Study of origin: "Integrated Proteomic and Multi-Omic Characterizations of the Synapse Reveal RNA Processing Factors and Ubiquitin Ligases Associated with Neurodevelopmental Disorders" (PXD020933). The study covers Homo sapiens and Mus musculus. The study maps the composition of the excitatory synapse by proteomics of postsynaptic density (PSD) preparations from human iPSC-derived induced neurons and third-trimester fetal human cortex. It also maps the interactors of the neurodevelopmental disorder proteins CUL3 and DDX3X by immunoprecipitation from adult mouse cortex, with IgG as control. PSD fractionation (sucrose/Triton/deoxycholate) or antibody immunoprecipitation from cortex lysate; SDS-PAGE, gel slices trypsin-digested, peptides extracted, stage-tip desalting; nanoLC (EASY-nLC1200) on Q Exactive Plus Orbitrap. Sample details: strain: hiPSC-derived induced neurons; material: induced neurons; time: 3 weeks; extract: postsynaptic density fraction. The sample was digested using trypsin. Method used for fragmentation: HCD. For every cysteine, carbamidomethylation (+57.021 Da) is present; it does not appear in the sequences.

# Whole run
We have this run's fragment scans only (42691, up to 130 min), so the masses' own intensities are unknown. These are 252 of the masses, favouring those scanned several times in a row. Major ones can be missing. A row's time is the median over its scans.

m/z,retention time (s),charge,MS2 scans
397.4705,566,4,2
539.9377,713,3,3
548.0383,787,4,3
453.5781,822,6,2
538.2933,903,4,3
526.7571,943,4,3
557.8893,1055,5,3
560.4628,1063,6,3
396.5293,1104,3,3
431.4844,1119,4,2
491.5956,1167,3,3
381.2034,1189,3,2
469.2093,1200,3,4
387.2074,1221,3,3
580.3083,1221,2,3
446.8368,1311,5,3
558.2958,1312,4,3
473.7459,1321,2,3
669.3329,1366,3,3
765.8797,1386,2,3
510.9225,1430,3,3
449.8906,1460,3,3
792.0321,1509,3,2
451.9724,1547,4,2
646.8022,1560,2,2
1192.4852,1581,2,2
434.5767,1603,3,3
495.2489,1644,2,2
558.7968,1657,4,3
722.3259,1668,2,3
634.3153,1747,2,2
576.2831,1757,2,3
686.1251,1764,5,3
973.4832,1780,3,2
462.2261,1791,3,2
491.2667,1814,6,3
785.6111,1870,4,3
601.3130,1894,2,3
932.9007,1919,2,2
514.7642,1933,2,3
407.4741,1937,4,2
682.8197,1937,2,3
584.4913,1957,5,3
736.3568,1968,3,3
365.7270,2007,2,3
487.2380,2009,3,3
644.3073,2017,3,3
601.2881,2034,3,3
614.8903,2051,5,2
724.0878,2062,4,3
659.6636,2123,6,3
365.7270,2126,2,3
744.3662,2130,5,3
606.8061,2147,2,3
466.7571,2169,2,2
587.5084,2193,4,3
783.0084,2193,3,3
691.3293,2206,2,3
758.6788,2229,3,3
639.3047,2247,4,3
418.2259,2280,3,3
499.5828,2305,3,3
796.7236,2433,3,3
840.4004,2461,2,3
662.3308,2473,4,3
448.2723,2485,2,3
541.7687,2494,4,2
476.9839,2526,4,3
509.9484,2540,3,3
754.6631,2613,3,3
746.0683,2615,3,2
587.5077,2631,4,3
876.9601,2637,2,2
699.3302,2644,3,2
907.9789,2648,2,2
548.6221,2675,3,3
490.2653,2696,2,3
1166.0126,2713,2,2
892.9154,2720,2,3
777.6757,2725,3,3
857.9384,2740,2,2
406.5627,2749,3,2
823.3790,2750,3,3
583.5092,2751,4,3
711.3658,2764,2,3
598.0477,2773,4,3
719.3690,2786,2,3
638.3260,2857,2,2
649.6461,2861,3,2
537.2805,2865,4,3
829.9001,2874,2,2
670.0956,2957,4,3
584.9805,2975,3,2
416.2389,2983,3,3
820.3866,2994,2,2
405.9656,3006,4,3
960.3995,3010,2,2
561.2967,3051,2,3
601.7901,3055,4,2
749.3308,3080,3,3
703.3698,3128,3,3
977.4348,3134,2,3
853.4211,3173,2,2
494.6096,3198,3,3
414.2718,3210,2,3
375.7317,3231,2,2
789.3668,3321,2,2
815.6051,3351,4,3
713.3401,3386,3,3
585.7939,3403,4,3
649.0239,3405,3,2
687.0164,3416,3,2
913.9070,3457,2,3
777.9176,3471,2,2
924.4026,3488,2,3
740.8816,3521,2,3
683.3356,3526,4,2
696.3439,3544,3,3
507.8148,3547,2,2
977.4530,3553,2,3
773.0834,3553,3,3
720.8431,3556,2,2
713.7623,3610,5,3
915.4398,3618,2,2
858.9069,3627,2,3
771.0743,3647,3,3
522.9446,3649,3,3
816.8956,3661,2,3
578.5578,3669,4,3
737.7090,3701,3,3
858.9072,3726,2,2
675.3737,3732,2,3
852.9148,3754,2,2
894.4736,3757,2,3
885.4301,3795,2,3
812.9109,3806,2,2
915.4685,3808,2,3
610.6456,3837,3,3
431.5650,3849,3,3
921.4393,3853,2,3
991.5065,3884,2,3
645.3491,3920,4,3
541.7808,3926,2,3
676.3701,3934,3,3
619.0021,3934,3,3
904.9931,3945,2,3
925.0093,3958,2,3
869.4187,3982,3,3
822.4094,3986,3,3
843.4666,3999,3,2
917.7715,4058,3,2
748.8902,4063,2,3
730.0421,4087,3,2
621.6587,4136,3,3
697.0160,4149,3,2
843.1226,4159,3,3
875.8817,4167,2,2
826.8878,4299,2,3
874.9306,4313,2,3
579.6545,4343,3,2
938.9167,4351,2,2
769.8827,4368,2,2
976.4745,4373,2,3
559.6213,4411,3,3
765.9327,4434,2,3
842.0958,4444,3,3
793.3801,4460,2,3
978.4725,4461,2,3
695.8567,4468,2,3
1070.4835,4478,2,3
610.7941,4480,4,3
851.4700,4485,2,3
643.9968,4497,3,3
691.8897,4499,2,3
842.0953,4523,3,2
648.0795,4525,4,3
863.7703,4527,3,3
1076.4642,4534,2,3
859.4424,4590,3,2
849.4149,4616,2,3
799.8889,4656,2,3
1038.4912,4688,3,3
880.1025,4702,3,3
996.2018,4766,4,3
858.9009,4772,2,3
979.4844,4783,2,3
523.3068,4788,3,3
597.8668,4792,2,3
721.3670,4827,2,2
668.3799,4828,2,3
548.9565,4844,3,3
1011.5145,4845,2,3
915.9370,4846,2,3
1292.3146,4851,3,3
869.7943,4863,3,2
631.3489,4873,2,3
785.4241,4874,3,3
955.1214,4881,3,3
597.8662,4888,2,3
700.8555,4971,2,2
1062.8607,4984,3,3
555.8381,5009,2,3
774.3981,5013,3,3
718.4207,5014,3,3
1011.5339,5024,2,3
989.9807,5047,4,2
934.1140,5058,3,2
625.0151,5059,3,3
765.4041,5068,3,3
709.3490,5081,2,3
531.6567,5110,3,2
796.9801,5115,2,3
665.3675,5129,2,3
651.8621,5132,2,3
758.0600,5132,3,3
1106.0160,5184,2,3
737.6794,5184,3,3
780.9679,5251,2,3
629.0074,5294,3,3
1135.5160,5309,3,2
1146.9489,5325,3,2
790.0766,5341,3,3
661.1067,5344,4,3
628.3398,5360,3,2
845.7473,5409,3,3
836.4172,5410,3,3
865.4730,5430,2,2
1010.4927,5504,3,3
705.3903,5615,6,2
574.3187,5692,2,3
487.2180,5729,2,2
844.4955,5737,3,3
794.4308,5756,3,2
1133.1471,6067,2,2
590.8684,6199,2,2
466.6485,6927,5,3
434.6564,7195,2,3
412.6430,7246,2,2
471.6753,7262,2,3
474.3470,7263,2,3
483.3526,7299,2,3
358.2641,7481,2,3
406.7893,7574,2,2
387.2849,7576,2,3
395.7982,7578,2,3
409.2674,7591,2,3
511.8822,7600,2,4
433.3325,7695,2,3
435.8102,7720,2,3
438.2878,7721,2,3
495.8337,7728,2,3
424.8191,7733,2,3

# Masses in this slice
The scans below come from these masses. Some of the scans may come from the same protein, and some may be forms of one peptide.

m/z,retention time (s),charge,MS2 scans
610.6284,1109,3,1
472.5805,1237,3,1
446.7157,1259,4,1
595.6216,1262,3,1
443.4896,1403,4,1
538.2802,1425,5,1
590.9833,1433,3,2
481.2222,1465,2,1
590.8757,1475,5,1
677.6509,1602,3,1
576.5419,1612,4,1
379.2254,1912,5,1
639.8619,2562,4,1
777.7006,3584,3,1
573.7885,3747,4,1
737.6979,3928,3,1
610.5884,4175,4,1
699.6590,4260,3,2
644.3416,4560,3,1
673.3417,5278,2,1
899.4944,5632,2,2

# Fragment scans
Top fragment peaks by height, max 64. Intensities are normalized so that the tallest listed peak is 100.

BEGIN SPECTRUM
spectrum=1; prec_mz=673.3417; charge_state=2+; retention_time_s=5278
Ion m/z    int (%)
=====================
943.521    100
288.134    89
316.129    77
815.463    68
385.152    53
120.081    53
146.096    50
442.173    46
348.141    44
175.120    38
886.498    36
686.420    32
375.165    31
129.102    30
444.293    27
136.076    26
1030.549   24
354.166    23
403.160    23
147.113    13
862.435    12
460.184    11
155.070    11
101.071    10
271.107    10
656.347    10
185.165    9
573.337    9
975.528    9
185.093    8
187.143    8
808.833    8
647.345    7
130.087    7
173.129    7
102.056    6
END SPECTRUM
Ion assignments:
ion	m/z
y1+	175.120
int. PS	185.093
a3+	288.134
b3+	316.129
b4-H2O+	385.152
b4+	403.160
b5-H2O+	442.173
b5+	460.184
y8+	886.498
y9+	943.521
y10+	1030.549
Call: M(ox)APSGPGSSARRR - fairly confident
Protein: Palmitoyltransferase ZDHHC2 (ZDHHC2, Q9UIJ5)

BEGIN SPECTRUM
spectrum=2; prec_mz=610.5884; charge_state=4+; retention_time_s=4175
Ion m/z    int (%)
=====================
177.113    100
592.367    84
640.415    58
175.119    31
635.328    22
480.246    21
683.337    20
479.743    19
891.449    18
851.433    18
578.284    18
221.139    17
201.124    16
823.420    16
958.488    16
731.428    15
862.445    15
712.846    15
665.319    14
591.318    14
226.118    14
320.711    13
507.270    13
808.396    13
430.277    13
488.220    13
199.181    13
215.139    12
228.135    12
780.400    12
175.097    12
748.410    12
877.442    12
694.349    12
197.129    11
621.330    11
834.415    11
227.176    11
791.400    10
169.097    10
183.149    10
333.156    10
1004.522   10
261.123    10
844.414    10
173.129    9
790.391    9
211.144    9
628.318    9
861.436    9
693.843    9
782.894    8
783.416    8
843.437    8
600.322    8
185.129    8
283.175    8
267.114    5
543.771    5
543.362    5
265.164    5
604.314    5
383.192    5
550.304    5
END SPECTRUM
Ion assignments:
ion	m/z
y1+	175.119
y6++	320.711
y4+	430.277
y5+	543.362
b10++	543.771
b11-H2O++	578.284
y6+	640.415
b13++	693.843
b13++ 13C	694.349
b16-H2O++	834.415
b8+	844.414
b17-NH3++	891.449
Call: RHFSSAGTIESVNLDAIPLAIAR isolated at M+1 - fairly confident
Protein: Capping protein-inhibiting regulator of actin dynamics (CRACD, Q6ZU35)

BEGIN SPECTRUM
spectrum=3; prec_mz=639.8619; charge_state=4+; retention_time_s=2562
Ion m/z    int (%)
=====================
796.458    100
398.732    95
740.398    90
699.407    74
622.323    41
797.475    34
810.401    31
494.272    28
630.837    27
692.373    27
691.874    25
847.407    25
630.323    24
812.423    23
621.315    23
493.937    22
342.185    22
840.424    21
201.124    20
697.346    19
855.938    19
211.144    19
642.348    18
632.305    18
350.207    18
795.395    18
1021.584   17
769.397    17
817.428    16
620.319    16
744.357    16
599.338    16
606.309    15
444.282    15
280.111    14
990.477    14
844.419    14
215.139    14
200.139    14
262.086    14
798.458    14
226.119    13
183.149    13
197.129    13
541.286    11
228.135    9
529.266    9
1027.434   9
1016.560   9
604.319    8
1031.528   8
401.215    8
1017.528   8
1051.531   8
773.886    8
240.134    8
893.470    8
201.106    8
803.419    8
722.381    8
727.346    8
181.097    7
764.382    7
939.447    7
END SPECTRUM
Ion assignments:
ion	m/z
a2+	201.106
b3+	342.185
y7++	350.207
y8++	398.732
y4+	444.282
b5+	541.286
y7+	699.407
y8+	796.458
b10+	1021.584
Call: MPLAQKPALAPKPTSQTPPASPLSK - fairly confident
Protein: Capping protein-inhibiting regulator of actin dynamics (CRACD, Q6ZU35)

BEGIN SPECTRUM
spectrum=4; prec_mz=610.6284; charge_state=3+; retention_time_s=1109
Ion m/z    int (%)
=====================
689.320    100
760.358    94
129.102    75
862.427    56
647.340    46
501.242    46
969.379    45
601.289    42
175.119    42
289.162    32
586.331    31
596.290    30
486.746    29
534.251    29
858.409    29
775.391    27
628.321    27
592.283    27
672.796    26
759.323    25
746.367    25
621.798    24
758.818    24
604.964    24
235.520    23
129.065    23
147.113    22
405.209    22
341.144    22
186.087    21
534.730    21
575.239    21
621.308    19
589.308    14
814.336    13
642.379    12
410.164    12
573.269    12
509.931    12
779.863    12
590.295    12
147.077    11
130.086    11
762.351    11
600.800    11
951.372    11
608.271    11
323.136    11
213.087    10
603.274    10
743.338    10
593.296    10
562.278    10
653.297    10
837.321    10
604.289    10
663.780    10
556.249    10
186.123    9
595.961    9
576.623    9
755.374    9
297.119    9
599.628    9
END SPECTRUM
Ion assignments:
ion	m/z
a2+	147.077
y1+	175.119
b8++	486.746
b5+	575.239
p-NH3+++	604.964
b11++	621.308
y11++	628.321
y7-H2O+	743.338
y13-NH3++	755.374
b14++	779.863
y8+	858.409
Call: SSERDQLRPGDESTPR - fairly confident
Protein: Capping protein-inhibiting regulator of actin dynamics (CRACD, Q6ZU35)

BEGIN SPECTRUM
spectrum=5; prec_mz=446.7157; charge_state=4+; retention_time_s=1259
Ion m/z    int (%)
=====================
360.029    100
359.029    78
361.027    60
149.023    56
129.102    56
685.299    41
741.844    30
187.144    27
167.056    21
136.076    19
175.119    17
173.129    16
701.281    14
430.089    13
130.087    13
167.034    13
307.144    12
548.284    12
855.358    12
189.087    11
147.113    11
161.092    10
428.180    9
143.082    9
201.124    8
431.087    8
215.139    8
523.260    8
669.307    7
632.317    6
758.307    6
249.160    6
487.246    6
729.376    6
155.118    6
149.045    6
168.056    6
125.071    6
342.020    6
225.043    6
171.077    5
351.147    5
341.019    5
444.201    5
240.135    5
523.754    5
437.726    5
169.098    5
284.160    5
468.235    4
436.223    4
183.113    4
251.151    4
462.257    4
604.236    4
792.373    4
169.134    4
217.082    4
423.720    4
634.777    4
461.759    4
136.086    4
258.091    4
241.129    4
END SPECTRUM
Ion assignments:
ion	m/z
y1-H2O+	129.102
y1-NH3+	130.087
y1+	147.113
a2+	173.129
b2-H2O+	183.113
b2+	201.124
b3-H2O+	284.160
y2+	307.144
y5++	351.147
y7++	428.180
y3+	444.201
y4+	604.236
y10++	634.777
y11++	685.299
y5+	701.281
y12++	741.844
y6+	758.307
y13++	792.373
y7+	855.358
Call: LSTLTRPCPGPCHCK - confident
Protein: Kinesin-like protein KIF1A (KIF1A, Q12756)

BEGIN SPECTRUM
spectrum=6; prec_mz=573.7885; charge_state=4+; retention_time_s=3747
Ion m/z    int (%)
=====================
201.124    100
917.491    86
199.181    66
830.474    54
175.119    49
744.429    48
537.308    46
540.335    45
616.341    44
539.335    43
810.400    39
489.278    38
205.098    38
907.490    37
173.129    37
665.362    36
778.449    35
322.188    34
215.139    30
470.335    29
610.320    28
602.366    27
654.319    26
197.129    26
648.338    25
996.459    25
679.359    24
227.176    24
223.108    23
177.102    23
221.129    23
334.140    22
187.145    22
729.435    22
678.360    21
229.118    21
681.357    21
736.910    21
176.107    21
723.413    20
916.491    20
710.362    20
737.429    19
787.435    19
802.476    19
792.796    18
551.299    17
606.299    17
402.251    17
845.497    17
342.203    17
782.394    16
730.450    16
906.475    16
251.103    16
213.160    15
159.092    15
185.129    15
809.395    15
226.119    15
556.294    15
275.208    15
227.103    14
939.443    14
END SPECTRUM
Ion assignments:
ion	m/z
y1+	175.119
a2+	223.108
b2+	251.103
y4+	402.251
y5+	489.278
y6+	602.366
y19+++	681.357
y20+++	710.362
y7+	730.450
y15++	782.394
y8+	845.497
Call: YSLLDHGEGNFDVDKLSGAVR - fairly confident
Protein: Protocadherin Fat 1 (FAT1, Q14517)

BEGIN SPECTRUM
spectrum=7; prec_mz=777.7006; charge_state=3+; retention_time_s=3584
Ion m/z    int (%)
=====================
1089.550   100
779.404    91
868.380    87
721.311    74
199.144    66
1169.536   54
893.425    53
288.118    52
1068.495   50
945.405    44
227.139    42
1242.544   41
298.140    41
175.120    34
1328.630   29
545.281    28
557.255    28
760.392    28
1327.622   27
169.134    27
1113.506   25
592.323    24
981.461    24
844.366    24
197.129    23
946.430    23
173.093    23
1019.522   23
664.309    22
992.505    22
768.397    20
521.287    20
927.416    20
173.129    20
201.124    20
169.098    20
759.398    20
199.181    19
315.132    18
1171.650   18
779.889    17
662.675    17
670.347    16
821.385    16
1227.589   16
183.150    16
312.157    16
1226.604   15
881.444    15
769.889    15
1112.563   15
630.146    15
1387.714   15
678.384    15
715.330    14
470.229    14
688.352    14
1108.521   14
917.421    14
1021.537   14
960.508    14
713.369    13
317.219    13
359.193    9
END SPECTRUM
Ion assignments:
ion	m/z
y1+	175.120
int. PAE	298.140
int. PVD	312.157
y4+	521.287
y9++	545.281
b10++	557.255
y5+	592.323
b6+	715.330
b7+	844.366
y7+	893.425
a8+	917.421
b8-H2O+	927.416
b8+	945.405
y8+	992.505
y9+	1089.550
b10+	1113.506
b11+	1242.544
Call: ERTPCAETPAEPVDWAFAQR - confident
Protein: Kinesin-like protein KIF1A (KIF1A, Q12756)

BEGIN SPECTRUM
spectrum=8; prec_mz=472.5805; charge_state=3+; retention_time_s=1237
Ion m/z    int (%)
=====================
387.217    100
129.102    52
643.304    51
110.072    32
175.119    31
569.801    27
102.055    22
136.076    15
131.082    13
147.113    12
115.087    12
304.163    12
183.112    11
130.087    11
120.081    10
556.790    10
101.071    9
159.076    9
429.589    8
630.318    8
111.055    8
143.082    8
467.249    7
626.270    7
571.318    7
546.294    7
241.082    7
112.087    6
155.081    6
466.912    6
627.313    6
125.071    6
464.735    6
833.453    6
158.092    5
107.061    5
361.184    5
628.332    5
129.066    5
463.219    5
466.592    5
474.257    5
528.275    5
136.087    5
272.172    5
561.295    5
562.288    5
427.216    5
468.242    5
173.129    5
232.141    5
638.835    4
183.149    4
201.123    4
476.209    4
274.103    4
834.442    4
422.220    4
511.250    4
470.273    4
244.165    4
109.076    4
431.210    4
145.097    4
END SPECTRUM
Ion assignments:
ion	m/z
imm E	102.055
imm R-NH3	112.087
y1-NH3+	158.092
y1+	175.119
y2+	304.163
y6++	387.217
b7-NH3++	427.216
p-NH3+++	466.912
p-NH3+++ 13C	467.249
int. ARLE	470.273
b4-NH3+	511.250
b4+	528.275
y4+	546.294
b9++	556.790
b5-NH3+	626.270
y10++	630.318
b5+	643.304
Call: RLEEDARLEER - confident
Protein: Capping protein-inhibiting regulator of actin dynamics (CRACD, Q6ZU35)

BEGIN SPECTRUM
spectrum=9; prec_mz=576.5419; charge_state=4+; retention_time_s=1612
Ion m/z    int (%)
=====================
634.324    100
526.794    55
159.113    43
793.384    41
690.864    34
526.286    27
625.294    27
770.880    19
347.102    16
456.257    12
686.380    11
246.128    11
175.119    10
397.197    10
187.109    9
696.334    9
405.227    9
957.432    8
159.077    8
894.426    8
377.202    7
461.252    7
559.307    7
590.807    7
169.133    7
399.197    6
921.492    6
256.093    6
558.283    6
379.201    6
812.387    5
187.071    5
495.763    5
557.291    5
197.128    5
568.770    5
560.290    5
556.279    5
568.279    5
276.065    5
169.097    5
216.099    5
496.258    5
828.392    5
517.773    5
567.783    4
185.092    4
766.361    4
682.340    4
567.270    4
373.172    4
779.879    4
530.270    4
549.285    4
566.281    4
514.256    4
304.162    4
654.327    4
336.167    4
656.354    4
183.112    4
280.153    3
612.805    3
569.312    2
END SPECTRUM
Ion assignments:
ion	m/z
a2+	159.113
b2-H2O+	169.097
b2+	187.109
y7++	397.197
y3+	399.197
int. PVAH	405.227
b10-H2O++	461.252
y5+	625.294
y6+	696.334
y15-H2O++	770.880
y15++	779.879
y7+	793.384
y8+	894.426
b10-H2O+	921.492
Call: SVPVAHPGPPPASSQTPAPEHDK - fairly confident
Protein: Capping protein-inhibiting regulator of actin dynamics (CRACD, Q6ZU35)

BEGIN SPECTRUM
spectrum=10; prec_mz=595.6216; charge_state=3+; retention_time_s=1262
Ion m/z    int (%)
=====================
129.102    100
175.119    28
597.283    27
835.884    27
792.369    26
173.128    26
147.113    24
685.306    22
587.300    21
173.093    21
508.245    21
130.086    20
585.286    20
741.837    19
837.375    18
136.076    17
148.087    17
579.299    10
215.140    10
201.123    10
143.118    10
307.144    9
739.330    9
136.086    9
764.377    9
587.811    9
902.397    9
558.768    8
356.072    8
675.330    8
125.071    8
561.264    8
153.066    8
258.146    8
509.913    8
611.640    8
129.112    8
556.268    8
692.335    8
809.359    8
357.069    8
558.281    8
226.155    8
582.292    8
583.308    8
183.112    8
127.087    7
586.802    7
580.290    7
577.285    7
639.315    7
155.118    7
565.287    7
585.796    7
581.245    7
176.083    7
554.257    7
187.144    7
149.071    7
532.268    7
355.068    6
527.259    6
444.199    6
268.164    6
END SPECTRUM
Ion assignments:
ion	m/z
y1-H2O+	129.102
y1-NH3+	130.086
y1+	147.113
a2+	173.128
b2-H2O+	183.112
b2+	201.123
y2+	307.144
y3+	444.199
b11-NH3++	582.292
y11++	685.306
y12++	741.837
y13++	792.369
y14++	835.884
Call: LSTLTRPCPGPCHCK isolated at M+1 - confident
Protein: Kinesin-like protein KIF1A (KIF1A, Q12756)

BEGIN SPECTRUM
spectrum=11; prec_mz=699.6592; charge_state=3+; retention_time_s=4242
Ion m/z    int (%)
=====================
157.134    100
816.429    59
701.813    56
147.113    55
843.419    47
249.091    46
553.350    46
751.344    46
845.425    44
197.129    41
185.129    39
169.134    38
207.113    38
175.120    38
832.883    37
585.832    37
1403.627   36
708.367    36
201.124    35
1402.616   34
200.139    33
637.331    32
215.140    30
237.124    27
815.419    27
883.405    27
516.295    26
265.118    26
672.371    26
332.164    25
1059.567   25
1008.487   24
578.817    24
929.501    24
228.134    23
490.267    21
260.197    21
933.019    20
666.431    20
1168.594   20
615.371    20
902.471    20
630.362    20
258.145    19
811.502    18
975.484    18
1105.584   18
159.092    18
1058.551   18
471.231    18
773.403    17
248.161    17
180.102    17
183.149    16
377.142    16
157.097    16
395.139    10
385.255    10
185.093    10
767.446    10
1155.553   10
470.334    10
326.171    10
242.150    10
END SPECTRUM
Ion assignments:
ion	m/z
y1+	147.113
a2+	157.134
b2+	185.129
y5-NH3++	237.124
y2-NH3+	258.145
b3+	332.164
int. SCF	395.139
y5+	490.267
y6+	637.331
y12++	701.813
y7+	708.367
y13++	751.344
y14++	832.883
y8+	845.425
y15++	883.405
y9+	1008.487
y10+	1155.553
y12+	1402.616
y12+ 13C	1403.627
Call: AIM(ox)TYVSCFYHAFSGAQK - confident
Protein: Actinin alpha 4 (Actn4, E9Q2W9, Mus musculus)

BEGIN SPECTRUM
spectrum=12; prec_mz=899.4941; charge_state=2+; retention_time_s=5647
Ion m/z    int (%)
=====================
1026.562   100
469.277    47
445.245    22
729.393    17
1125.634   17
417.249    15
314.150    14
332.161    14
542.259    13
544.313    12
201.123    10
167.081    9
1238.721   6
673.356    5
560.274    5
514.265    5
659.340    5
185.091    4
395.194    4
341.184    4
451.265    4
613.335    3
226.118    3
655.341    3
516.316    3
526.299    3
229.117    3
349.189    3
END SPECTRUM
Ion assignments:
ion	m/z
int. PS-H2O	167.081
int. PS	185.091
a2+	201.123
int. PQ	226.118
b2+	229.117
int. PSF-H2O	314.150
int. PSF	332.161
b4-H2O+	395.194
int. LPSF	445.245
y4-H2O+	451.265
y4+	469.277
b5-H2O+	542.259
int. PSFLV	544.313
b5+	560.274
b6-H2O+	655.341
b6+	673.356
y6+	729.393
y9+	1026.562
y10+	1125.634
y11+	1238.721
Call: DLPSFLVPSLPYPPQK - fairly confident
Protein: Capping protein-inhibiting regulator of actin dynamics (CRACD, Q6ZU35)

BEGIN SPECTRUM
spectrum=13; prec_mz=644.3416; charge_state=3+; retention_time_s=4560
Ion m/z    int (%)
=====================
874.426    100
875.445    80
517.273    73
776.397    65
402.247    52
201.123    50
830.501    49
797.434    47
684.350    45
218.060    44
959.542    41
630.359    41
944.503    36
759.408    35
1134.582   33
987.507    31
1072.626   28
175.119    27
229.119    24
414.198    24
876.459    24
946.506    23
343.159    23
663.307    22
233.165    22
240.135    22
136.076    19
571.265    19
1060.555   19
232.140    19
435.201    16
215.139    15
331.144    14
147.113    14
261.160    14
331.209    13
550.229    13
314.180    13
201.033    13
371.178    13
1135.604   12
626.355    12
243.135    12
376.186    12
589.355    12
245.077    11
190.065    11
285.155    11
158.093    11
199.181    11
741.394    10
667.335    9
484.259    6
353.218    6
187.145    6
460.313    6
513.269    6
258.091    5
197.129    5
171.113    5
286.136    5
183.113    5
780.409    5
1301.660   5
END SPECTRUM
Ion assignments:
ion	m/z
y1-NH3+	158.093
int. AV	171.113
y1+	175.119
int. ID-CO	201.123
int. EI-CO	215.139
int. ID	229.119
y2+	232.140
int. LF-CO	233.165
int. EI	243.135
int. DE	245.077
int. PC	258.091
int. LF	261.160
b5++	286.136
b3+	314.180
y3+	331.209
int. DAVG	343.159
int. PCI	371.178
int. FID	376.186
y4+	402.247
int. PCIL	484.259
y5+	517.273
b5+	571.265
y6+	630.359
b6+	684.350
y7-H2O+	741.394
y7+	759.408
b7-NH3+	780.409
b7+	797.434
y8+	874.426
b8+	944.503
y9+	987.507
y10+	1134.582
b11+	1301.660
Call: KNAPCILFIDEIDAVGR - confident
Protein: Mitochondrial inner membrane m-AAA protease component AFG3L2 (AFG3L2, Q9Y4W6)

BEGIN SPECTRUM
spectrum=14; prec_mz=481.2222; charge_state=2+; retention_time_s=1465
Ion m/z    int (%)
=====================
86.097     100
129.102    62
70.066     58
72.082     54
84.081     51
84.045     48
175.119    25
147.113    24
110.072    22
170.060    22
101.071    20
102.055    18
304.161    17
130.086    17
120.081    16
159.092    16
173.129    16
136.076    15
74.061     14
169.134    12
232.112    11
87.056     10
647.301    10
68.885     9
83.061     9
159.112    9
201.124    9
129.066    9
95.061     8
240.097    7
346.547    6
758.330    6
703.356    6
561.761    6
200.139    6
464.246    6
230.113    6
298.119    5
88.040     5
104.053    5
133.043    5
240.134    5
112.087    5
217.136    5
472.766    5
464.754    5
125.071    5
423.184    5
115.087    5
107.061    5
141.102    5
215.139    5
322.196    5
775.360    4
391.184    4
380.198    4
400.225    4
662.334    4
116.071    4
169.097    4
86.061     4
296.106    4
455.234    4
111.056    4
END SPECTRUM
Ion assignments:
ion	m/z
imm V	72.082
imm E-H2O	84.045
imm D	88.040
imm Q	101.071
imm E	102.055
imm R-NH3	112.087
imm W	159.092
y1+	175.119
b2-NH3+	298.119
y2+	304.161
y5+	647.301
y6-NH3+	758.330
y6+	775.360
Call: WQEVDER - confident
Protein: Capping protein-inhibiting regulator of actin dynamics (CRACD, Q6ZU35)

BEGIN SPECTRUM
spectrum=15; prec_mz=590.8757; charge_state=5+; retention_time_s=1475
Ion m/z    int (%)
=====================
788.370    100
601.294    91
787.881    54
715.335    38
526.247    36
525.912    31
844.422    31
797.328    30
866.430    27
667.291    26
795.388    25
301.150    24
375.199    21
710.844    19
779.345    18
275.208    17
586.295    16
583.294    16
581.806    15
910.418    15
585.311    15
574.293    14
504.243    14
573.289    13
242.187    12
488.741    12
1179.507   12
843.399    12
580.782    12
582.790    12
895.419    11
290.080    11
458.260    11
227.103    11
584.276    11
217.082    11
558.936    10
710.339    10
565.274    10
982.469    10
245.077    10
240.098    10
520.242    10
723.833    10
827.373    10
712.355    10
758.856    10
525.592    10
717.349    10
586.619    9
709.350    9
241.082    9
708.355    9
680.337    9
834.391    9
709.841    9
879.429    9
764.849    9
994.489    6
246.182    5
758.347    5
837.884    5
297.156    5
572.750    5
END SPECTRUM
Ion assignments:
ion	m/z
b2+	242.187
y5++	301.150
y3+	375.199
y4+	504.243
b14+++	525.592
b10-NH3++	573.289
b10++	581.806
y5-NH3+	584.276
y5+	601.294
b12++	710.844
y6+	715.335
y13++	764.849
b14++	787.881
y7+	843.399
b15++	844.422
Call: LKPEGQREHSEEPGICEEQNPEAER isolated at M+2 - fairly confident
Protein: Capping protein-inhibiting regulator of actin dynamics (CRACD, Q6ZU35)

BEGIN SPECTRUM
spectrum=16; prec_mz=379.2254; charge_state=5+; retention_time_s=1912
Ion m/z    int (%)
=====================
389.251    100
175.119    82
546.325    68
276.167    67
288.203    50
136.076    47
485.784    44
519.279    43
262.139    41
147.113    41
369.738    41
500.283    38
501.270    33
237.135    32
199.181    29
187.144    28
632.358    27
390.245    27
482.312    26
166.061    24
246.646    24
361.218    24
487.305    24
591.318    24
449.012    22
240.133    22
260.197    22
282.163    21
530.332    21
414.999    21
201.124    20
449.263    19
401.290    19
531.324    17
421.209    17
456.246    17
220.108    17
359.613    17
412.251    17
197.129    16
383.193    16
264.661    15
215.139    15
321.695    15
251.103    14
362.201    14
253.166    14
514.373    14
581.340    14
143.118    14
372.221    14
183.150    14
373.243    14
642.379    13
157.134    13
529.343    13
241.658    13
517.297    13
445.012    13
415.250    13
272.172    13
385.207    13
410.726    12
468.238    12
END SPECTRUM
Ion assignments:
ion	m/z
y1+	147.113
b2+	237.135
y2+	262.139
y3-H2O+	372.221
y7++	410.726
y8++	468.238
y4-H2O+	501.270
y4+	519.279
y5+	632.358
Call: VHLRPLKLDSTLEKDK - fairly confident
Protein: Mitochondrial inner membrane m-AAA protease component AFG3L2 (AFG3L2, Q9Y4W6)

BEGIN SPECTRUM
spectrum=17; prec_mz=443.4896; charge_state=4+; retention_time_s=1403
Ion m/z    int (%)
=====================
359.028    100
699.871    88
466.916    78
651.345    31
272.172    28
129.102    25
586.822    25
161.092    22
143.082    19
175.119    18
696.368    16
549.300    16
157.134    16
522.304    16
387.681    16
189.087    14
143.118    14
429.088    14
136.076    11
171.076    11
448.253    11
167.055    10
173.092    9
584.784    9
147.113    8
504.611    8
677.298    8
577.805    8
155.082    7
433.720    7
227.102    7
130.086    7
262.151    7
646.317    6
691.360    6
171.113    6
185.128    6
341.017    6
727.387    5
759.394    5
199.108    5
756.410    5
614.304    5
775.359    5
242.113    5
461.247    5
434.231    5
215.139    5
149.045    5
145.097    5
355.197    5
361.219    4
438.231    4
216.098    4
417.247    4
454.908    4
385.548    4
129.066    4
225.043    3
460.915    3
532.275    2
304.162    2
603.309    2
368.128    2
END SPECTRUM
Ion assignments:
ion	m/z
int. AV-CO	143.118
int. TA-CO	145.097
int. TA-H2O	155.082
int. AL-CO	157.134
a2+	161.092
b2-H2O+	171.076
int. AV	171.113
int. TA	173.092
y1+	175.119
int. AL	185.128
b2+	189.087
int. PE-CO	199.108
int. PE	227.102
b3-H2O+	242.113
y2+	262.151
b4-H2O+	355.197
y3+	361.219
y12+++	466.916
y13+++	504.611
y9++	522.304
y10++	586.822
y11++	651.345
y12-NH3++	691.360
y12++	699.871
y13++	756.410
y7+	759.394
Call: STALPEEKRPETAVSR - confident
Protein: Capping protein-inhibiting regulator of actin dynamics (CRACD, Q6ZU35)

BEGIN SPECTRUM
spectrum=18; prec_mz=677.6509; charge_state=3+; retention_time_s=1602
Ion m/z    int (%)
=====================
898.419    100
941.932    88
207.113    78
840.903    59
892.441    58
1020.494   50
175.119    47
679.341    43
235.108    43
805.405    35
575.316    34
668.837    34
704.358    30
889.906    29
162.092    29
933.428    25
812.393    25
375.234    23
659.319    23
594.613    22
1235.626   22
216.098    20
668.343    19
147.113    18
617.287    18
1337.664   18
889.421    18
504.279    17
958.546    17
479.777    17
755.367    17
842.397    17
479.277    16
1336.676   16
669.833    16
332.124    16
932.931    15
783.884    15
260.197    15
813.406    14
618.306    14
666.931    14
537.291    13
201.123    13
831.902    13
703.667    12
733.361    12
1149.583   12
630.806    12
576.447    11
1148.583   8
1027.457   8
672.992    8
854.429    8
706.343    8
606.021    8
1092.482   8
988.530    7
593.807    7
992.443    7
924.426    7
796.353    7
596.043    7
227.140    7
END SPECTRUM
Ion assignments:
ion	m/z
y1+	175.119
int. SI	201.123
a2+	207.113
int. QS	216.098
b2+	235.108
b3-H2O+	332.124
y3+	375.234
y4+	504.279
y5+	575.316
y11++	618.306
y12++	668.837
y6+	704.358
y13++	733.361
y14++	783.884
y7+	805.405
y15++	812.393
y16-H2O++	831.902
y16++	840.903
y17-H2O++	889.421
y17-NH3++	889.906
y8+	892.441
y17++	898.419
y18-H2O++	932.931
y18-NH3++	933.428
y18++	941.932
b10-H2O+	992.443
y9+	1020.494
y10+	1148.583
y10+ 13C	1149.583
y11+	1235.626
y12+	1336.676
Call: FSDGGTETSKQSTEAESIR isolated at M+1 - confident
Protein: Capping protein-inhibiting regulator of actin dynamics (CRACD, Q6ZU35)

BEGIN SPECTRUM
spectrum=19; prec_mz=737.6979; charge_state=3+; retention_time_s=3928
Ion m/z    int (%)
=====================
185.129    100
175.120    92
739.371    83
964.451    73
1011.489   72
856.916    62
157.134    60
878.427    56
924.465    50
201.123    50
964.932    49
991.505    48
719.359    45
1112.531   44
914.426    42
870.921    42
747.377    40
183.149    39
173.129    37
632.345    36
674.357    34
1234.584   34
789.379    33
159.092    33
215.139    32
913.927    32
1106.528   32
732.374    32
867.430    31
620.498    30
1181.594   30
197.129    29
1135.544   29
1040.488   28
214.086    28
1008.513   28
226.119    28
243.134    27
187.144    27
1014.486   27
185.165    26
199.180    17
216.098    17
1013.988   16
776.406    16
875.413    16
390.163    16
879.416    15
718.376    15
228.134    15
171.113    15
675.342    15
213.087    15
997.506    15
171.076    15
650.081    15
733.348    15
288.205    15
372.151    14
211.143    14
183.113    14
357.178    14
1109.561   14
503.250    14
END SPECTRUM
Ion assignments:
ion	m/z
a2+	157.134
y1+	175.120
b2+	185.129
int. DIQ	357.178
y6+	632.345
y7+	747.377
y8+	878.427
y16++	913.927
y16++ 13C	914.426
y17++	964.451
y9+	991.505
y18++	1013.988
y18++ 13C	1014.486
y19-H2O++	1040.488
y10+	1106.528
y11+	1234.584
Call: LAVTSYNDIQDLMDSGNKAR - confident
Protein: Kinesin-like protein KIF1A (KIF1A, Q12756)

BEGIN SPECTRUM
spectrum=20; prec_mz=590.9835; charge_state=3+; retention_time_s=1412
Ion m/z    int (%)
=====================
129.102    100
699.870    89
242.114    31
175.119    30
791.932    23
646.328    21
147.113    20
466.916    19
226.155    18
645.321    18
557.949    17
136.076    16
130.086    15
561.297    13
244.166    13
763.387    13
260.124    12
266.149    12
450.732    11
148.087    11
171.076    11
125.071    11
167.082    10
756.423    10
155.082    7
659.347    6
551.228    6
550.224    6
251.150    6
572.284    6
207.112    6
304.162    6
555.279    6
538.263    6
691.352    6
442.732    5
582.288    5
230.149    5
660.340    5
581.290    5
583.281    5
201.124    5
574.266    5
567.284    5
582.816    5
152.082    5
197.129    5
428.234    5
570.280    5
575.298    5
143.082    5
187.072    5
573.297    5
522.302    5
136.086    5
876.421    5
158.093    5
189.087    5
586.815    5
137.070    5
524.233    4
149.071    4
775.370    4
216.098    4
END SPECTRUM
The same neutral mass as scan 17, at another charge and at about the same time. Recurring here: that scan's b2+, y1+, y9++ and y12++.
Ion assignments:
ion	m/z
y1-NH3+	158.093
b2-H2O+	171.076
y1+	175.119
b2+	189.087
b3-H2O+	242.114
b3+	260.124
y9++	522.302
b6-H2O+	581.290
y6-NH3+	645.321
y12-NH3++	691.352
y12++	699.870
y14++	791.932
Call: STALPEEKRPETAVSR - fairly confident
Protein: Capping protein-inhibiting regulator of actin dynamics (CRACD, Q6ZU35)

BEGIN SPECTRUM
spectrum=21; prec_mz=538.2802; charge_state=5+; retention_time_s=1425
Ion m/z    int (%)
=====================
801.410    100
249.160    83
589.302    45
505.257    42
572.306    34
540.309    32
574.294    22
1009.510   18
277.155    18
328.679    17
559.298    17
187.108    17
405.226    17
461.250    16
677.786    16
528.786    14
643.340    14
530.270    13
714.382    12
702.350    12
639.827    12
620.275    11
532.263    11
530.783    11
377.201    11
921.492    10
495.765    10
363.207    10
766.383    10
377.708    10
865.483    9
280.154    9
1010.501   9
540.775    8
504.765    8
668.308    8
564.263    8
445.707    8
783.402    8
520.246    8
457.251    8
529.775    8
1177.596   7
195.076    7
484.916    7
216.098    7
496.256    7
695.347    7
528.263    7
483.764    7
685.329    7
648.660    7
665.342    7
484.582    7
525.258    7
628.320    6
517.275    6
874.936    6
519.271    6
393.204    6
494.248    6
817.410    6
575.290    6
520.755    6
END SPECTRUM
Against scan 9, this peptide measures about 384.23 Da heavier. The peaks in common include that scan's b2+. Moved by the same mass, divided by the ion's charge: that scan's y5+ to 1009.510 (y9+ here), y7+ to 1177.596 (y11+ here), y7++ to 589.302 (y11++ here).
Ion assignments:
ion	m/z
b2+	187.108
y11+++	393.204
int. PVAH	405.226
b10-H2O++	461.250
y9-H2O++	496.256
y9++	505.257
int. PGPPPA	517.275
y10-NH3++	532.263
y10++	540.775
int. PVAHPG	559.298
y11++	589.302
y12++	639.827
y13-NH3++	695.347
y7-NH3+	766.383
y17++	874.936
b10-H2O+	921.492
y9+	1009.510
y11+	1177.596
Call: SVPVAHPGPPPASSQTPAPEHDKAANK - fairly confident
Protein: Capping protein-inhibiting regulator of actin dynamics (CRACD, Q6ZU35)

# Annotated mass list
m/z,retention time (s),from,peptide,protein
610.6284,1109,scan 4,SSERDQLRPGDESTPR,CRACD
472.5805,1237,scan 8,RLEEDARLEER,CRACD
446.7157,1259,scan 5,LSTLTRPCPGPCHCK,KIF1A
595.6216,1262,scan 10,LSTLTRPCPGPCHCK isolated at M+1,KIF1A
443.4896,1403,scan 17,STALPEEKRPETAVSR,CRACD
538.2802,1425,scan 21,SVPVAHPGPPPASSQTPAPEHDKAANK,CRACD
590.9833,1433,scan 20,STALPEEKRPETAVSR,CRACD
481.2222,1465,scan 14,WQEVDER,CRACD
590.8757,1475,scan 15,LKPEGQREHSEEPGICEEQNPEAER isolated at M+2,CRACD
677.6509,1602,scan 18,FSDGGTETSKQSTEAESIR isolated at M+1,CRACD
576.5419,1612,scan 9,SVPVAHPGPPPASSQTPAPEHDK,CRACD
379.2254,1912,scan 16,VHLRPLKLDSTLEKDK,AFG3L2
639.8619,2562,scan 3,MPLAQKPALAPKPTSQTPPASPLSK,CRACD
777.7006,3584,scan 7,ERTPCAETPAEPVDWAFAQR,KIF1A
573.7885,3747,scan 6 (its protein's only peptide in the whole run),YSLLDHGEGNFDVDKLSGAVR,FAT1 (rests on one peptide)
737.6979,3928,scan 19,LAVTSYNDIQDLMDSGNKAR,KIF1A
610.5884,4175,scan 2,RHFSSAGTIESVNLDAIPLAIAR isolated at M+1,CRACD
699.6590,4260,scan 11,AIM(ox)TYVSCFYHAFSGAQK,Actn4
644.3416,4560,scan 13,KNAPCILFIDEIDAVGR,AFG3L2
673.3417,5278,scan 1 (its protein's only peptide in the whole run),M(ox)APSGPGSSARRR,ZDHHC2 (rests on one peptide)
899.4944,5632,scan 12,DLPSFLVPSLPYPPQK,CRACD

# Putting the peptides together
- Scans 2, 3, 4, 8, 9, 12, 14, 15, 17, 18, 20 and 21: 11 peptides of Capping protein-inhibiting regulator of actin dynamics (CRACD, Q6ZU35). These scans cover residues 129-151, 334-344, 436-460, 524-530, 685-700, 728-746, 794-809, 928-979 and 1147-1162 of its 1233 residues.
- Scans 5, 7, 10 and 19: 3 peptides of Kinesin-like protein KIF1A (KIF1A, Q12756). These scans cover residues 184-203, 605-624 and 1118-1132 of its 1690 residues.
- Scans 13 and 16: 2 peptides of Mitochondrial inner membrane m-AAA protease component AFG3L2 (AFG3L2, Q9Y4W6). These scans cover residues 398-414 and 489-504 of its 797 residues.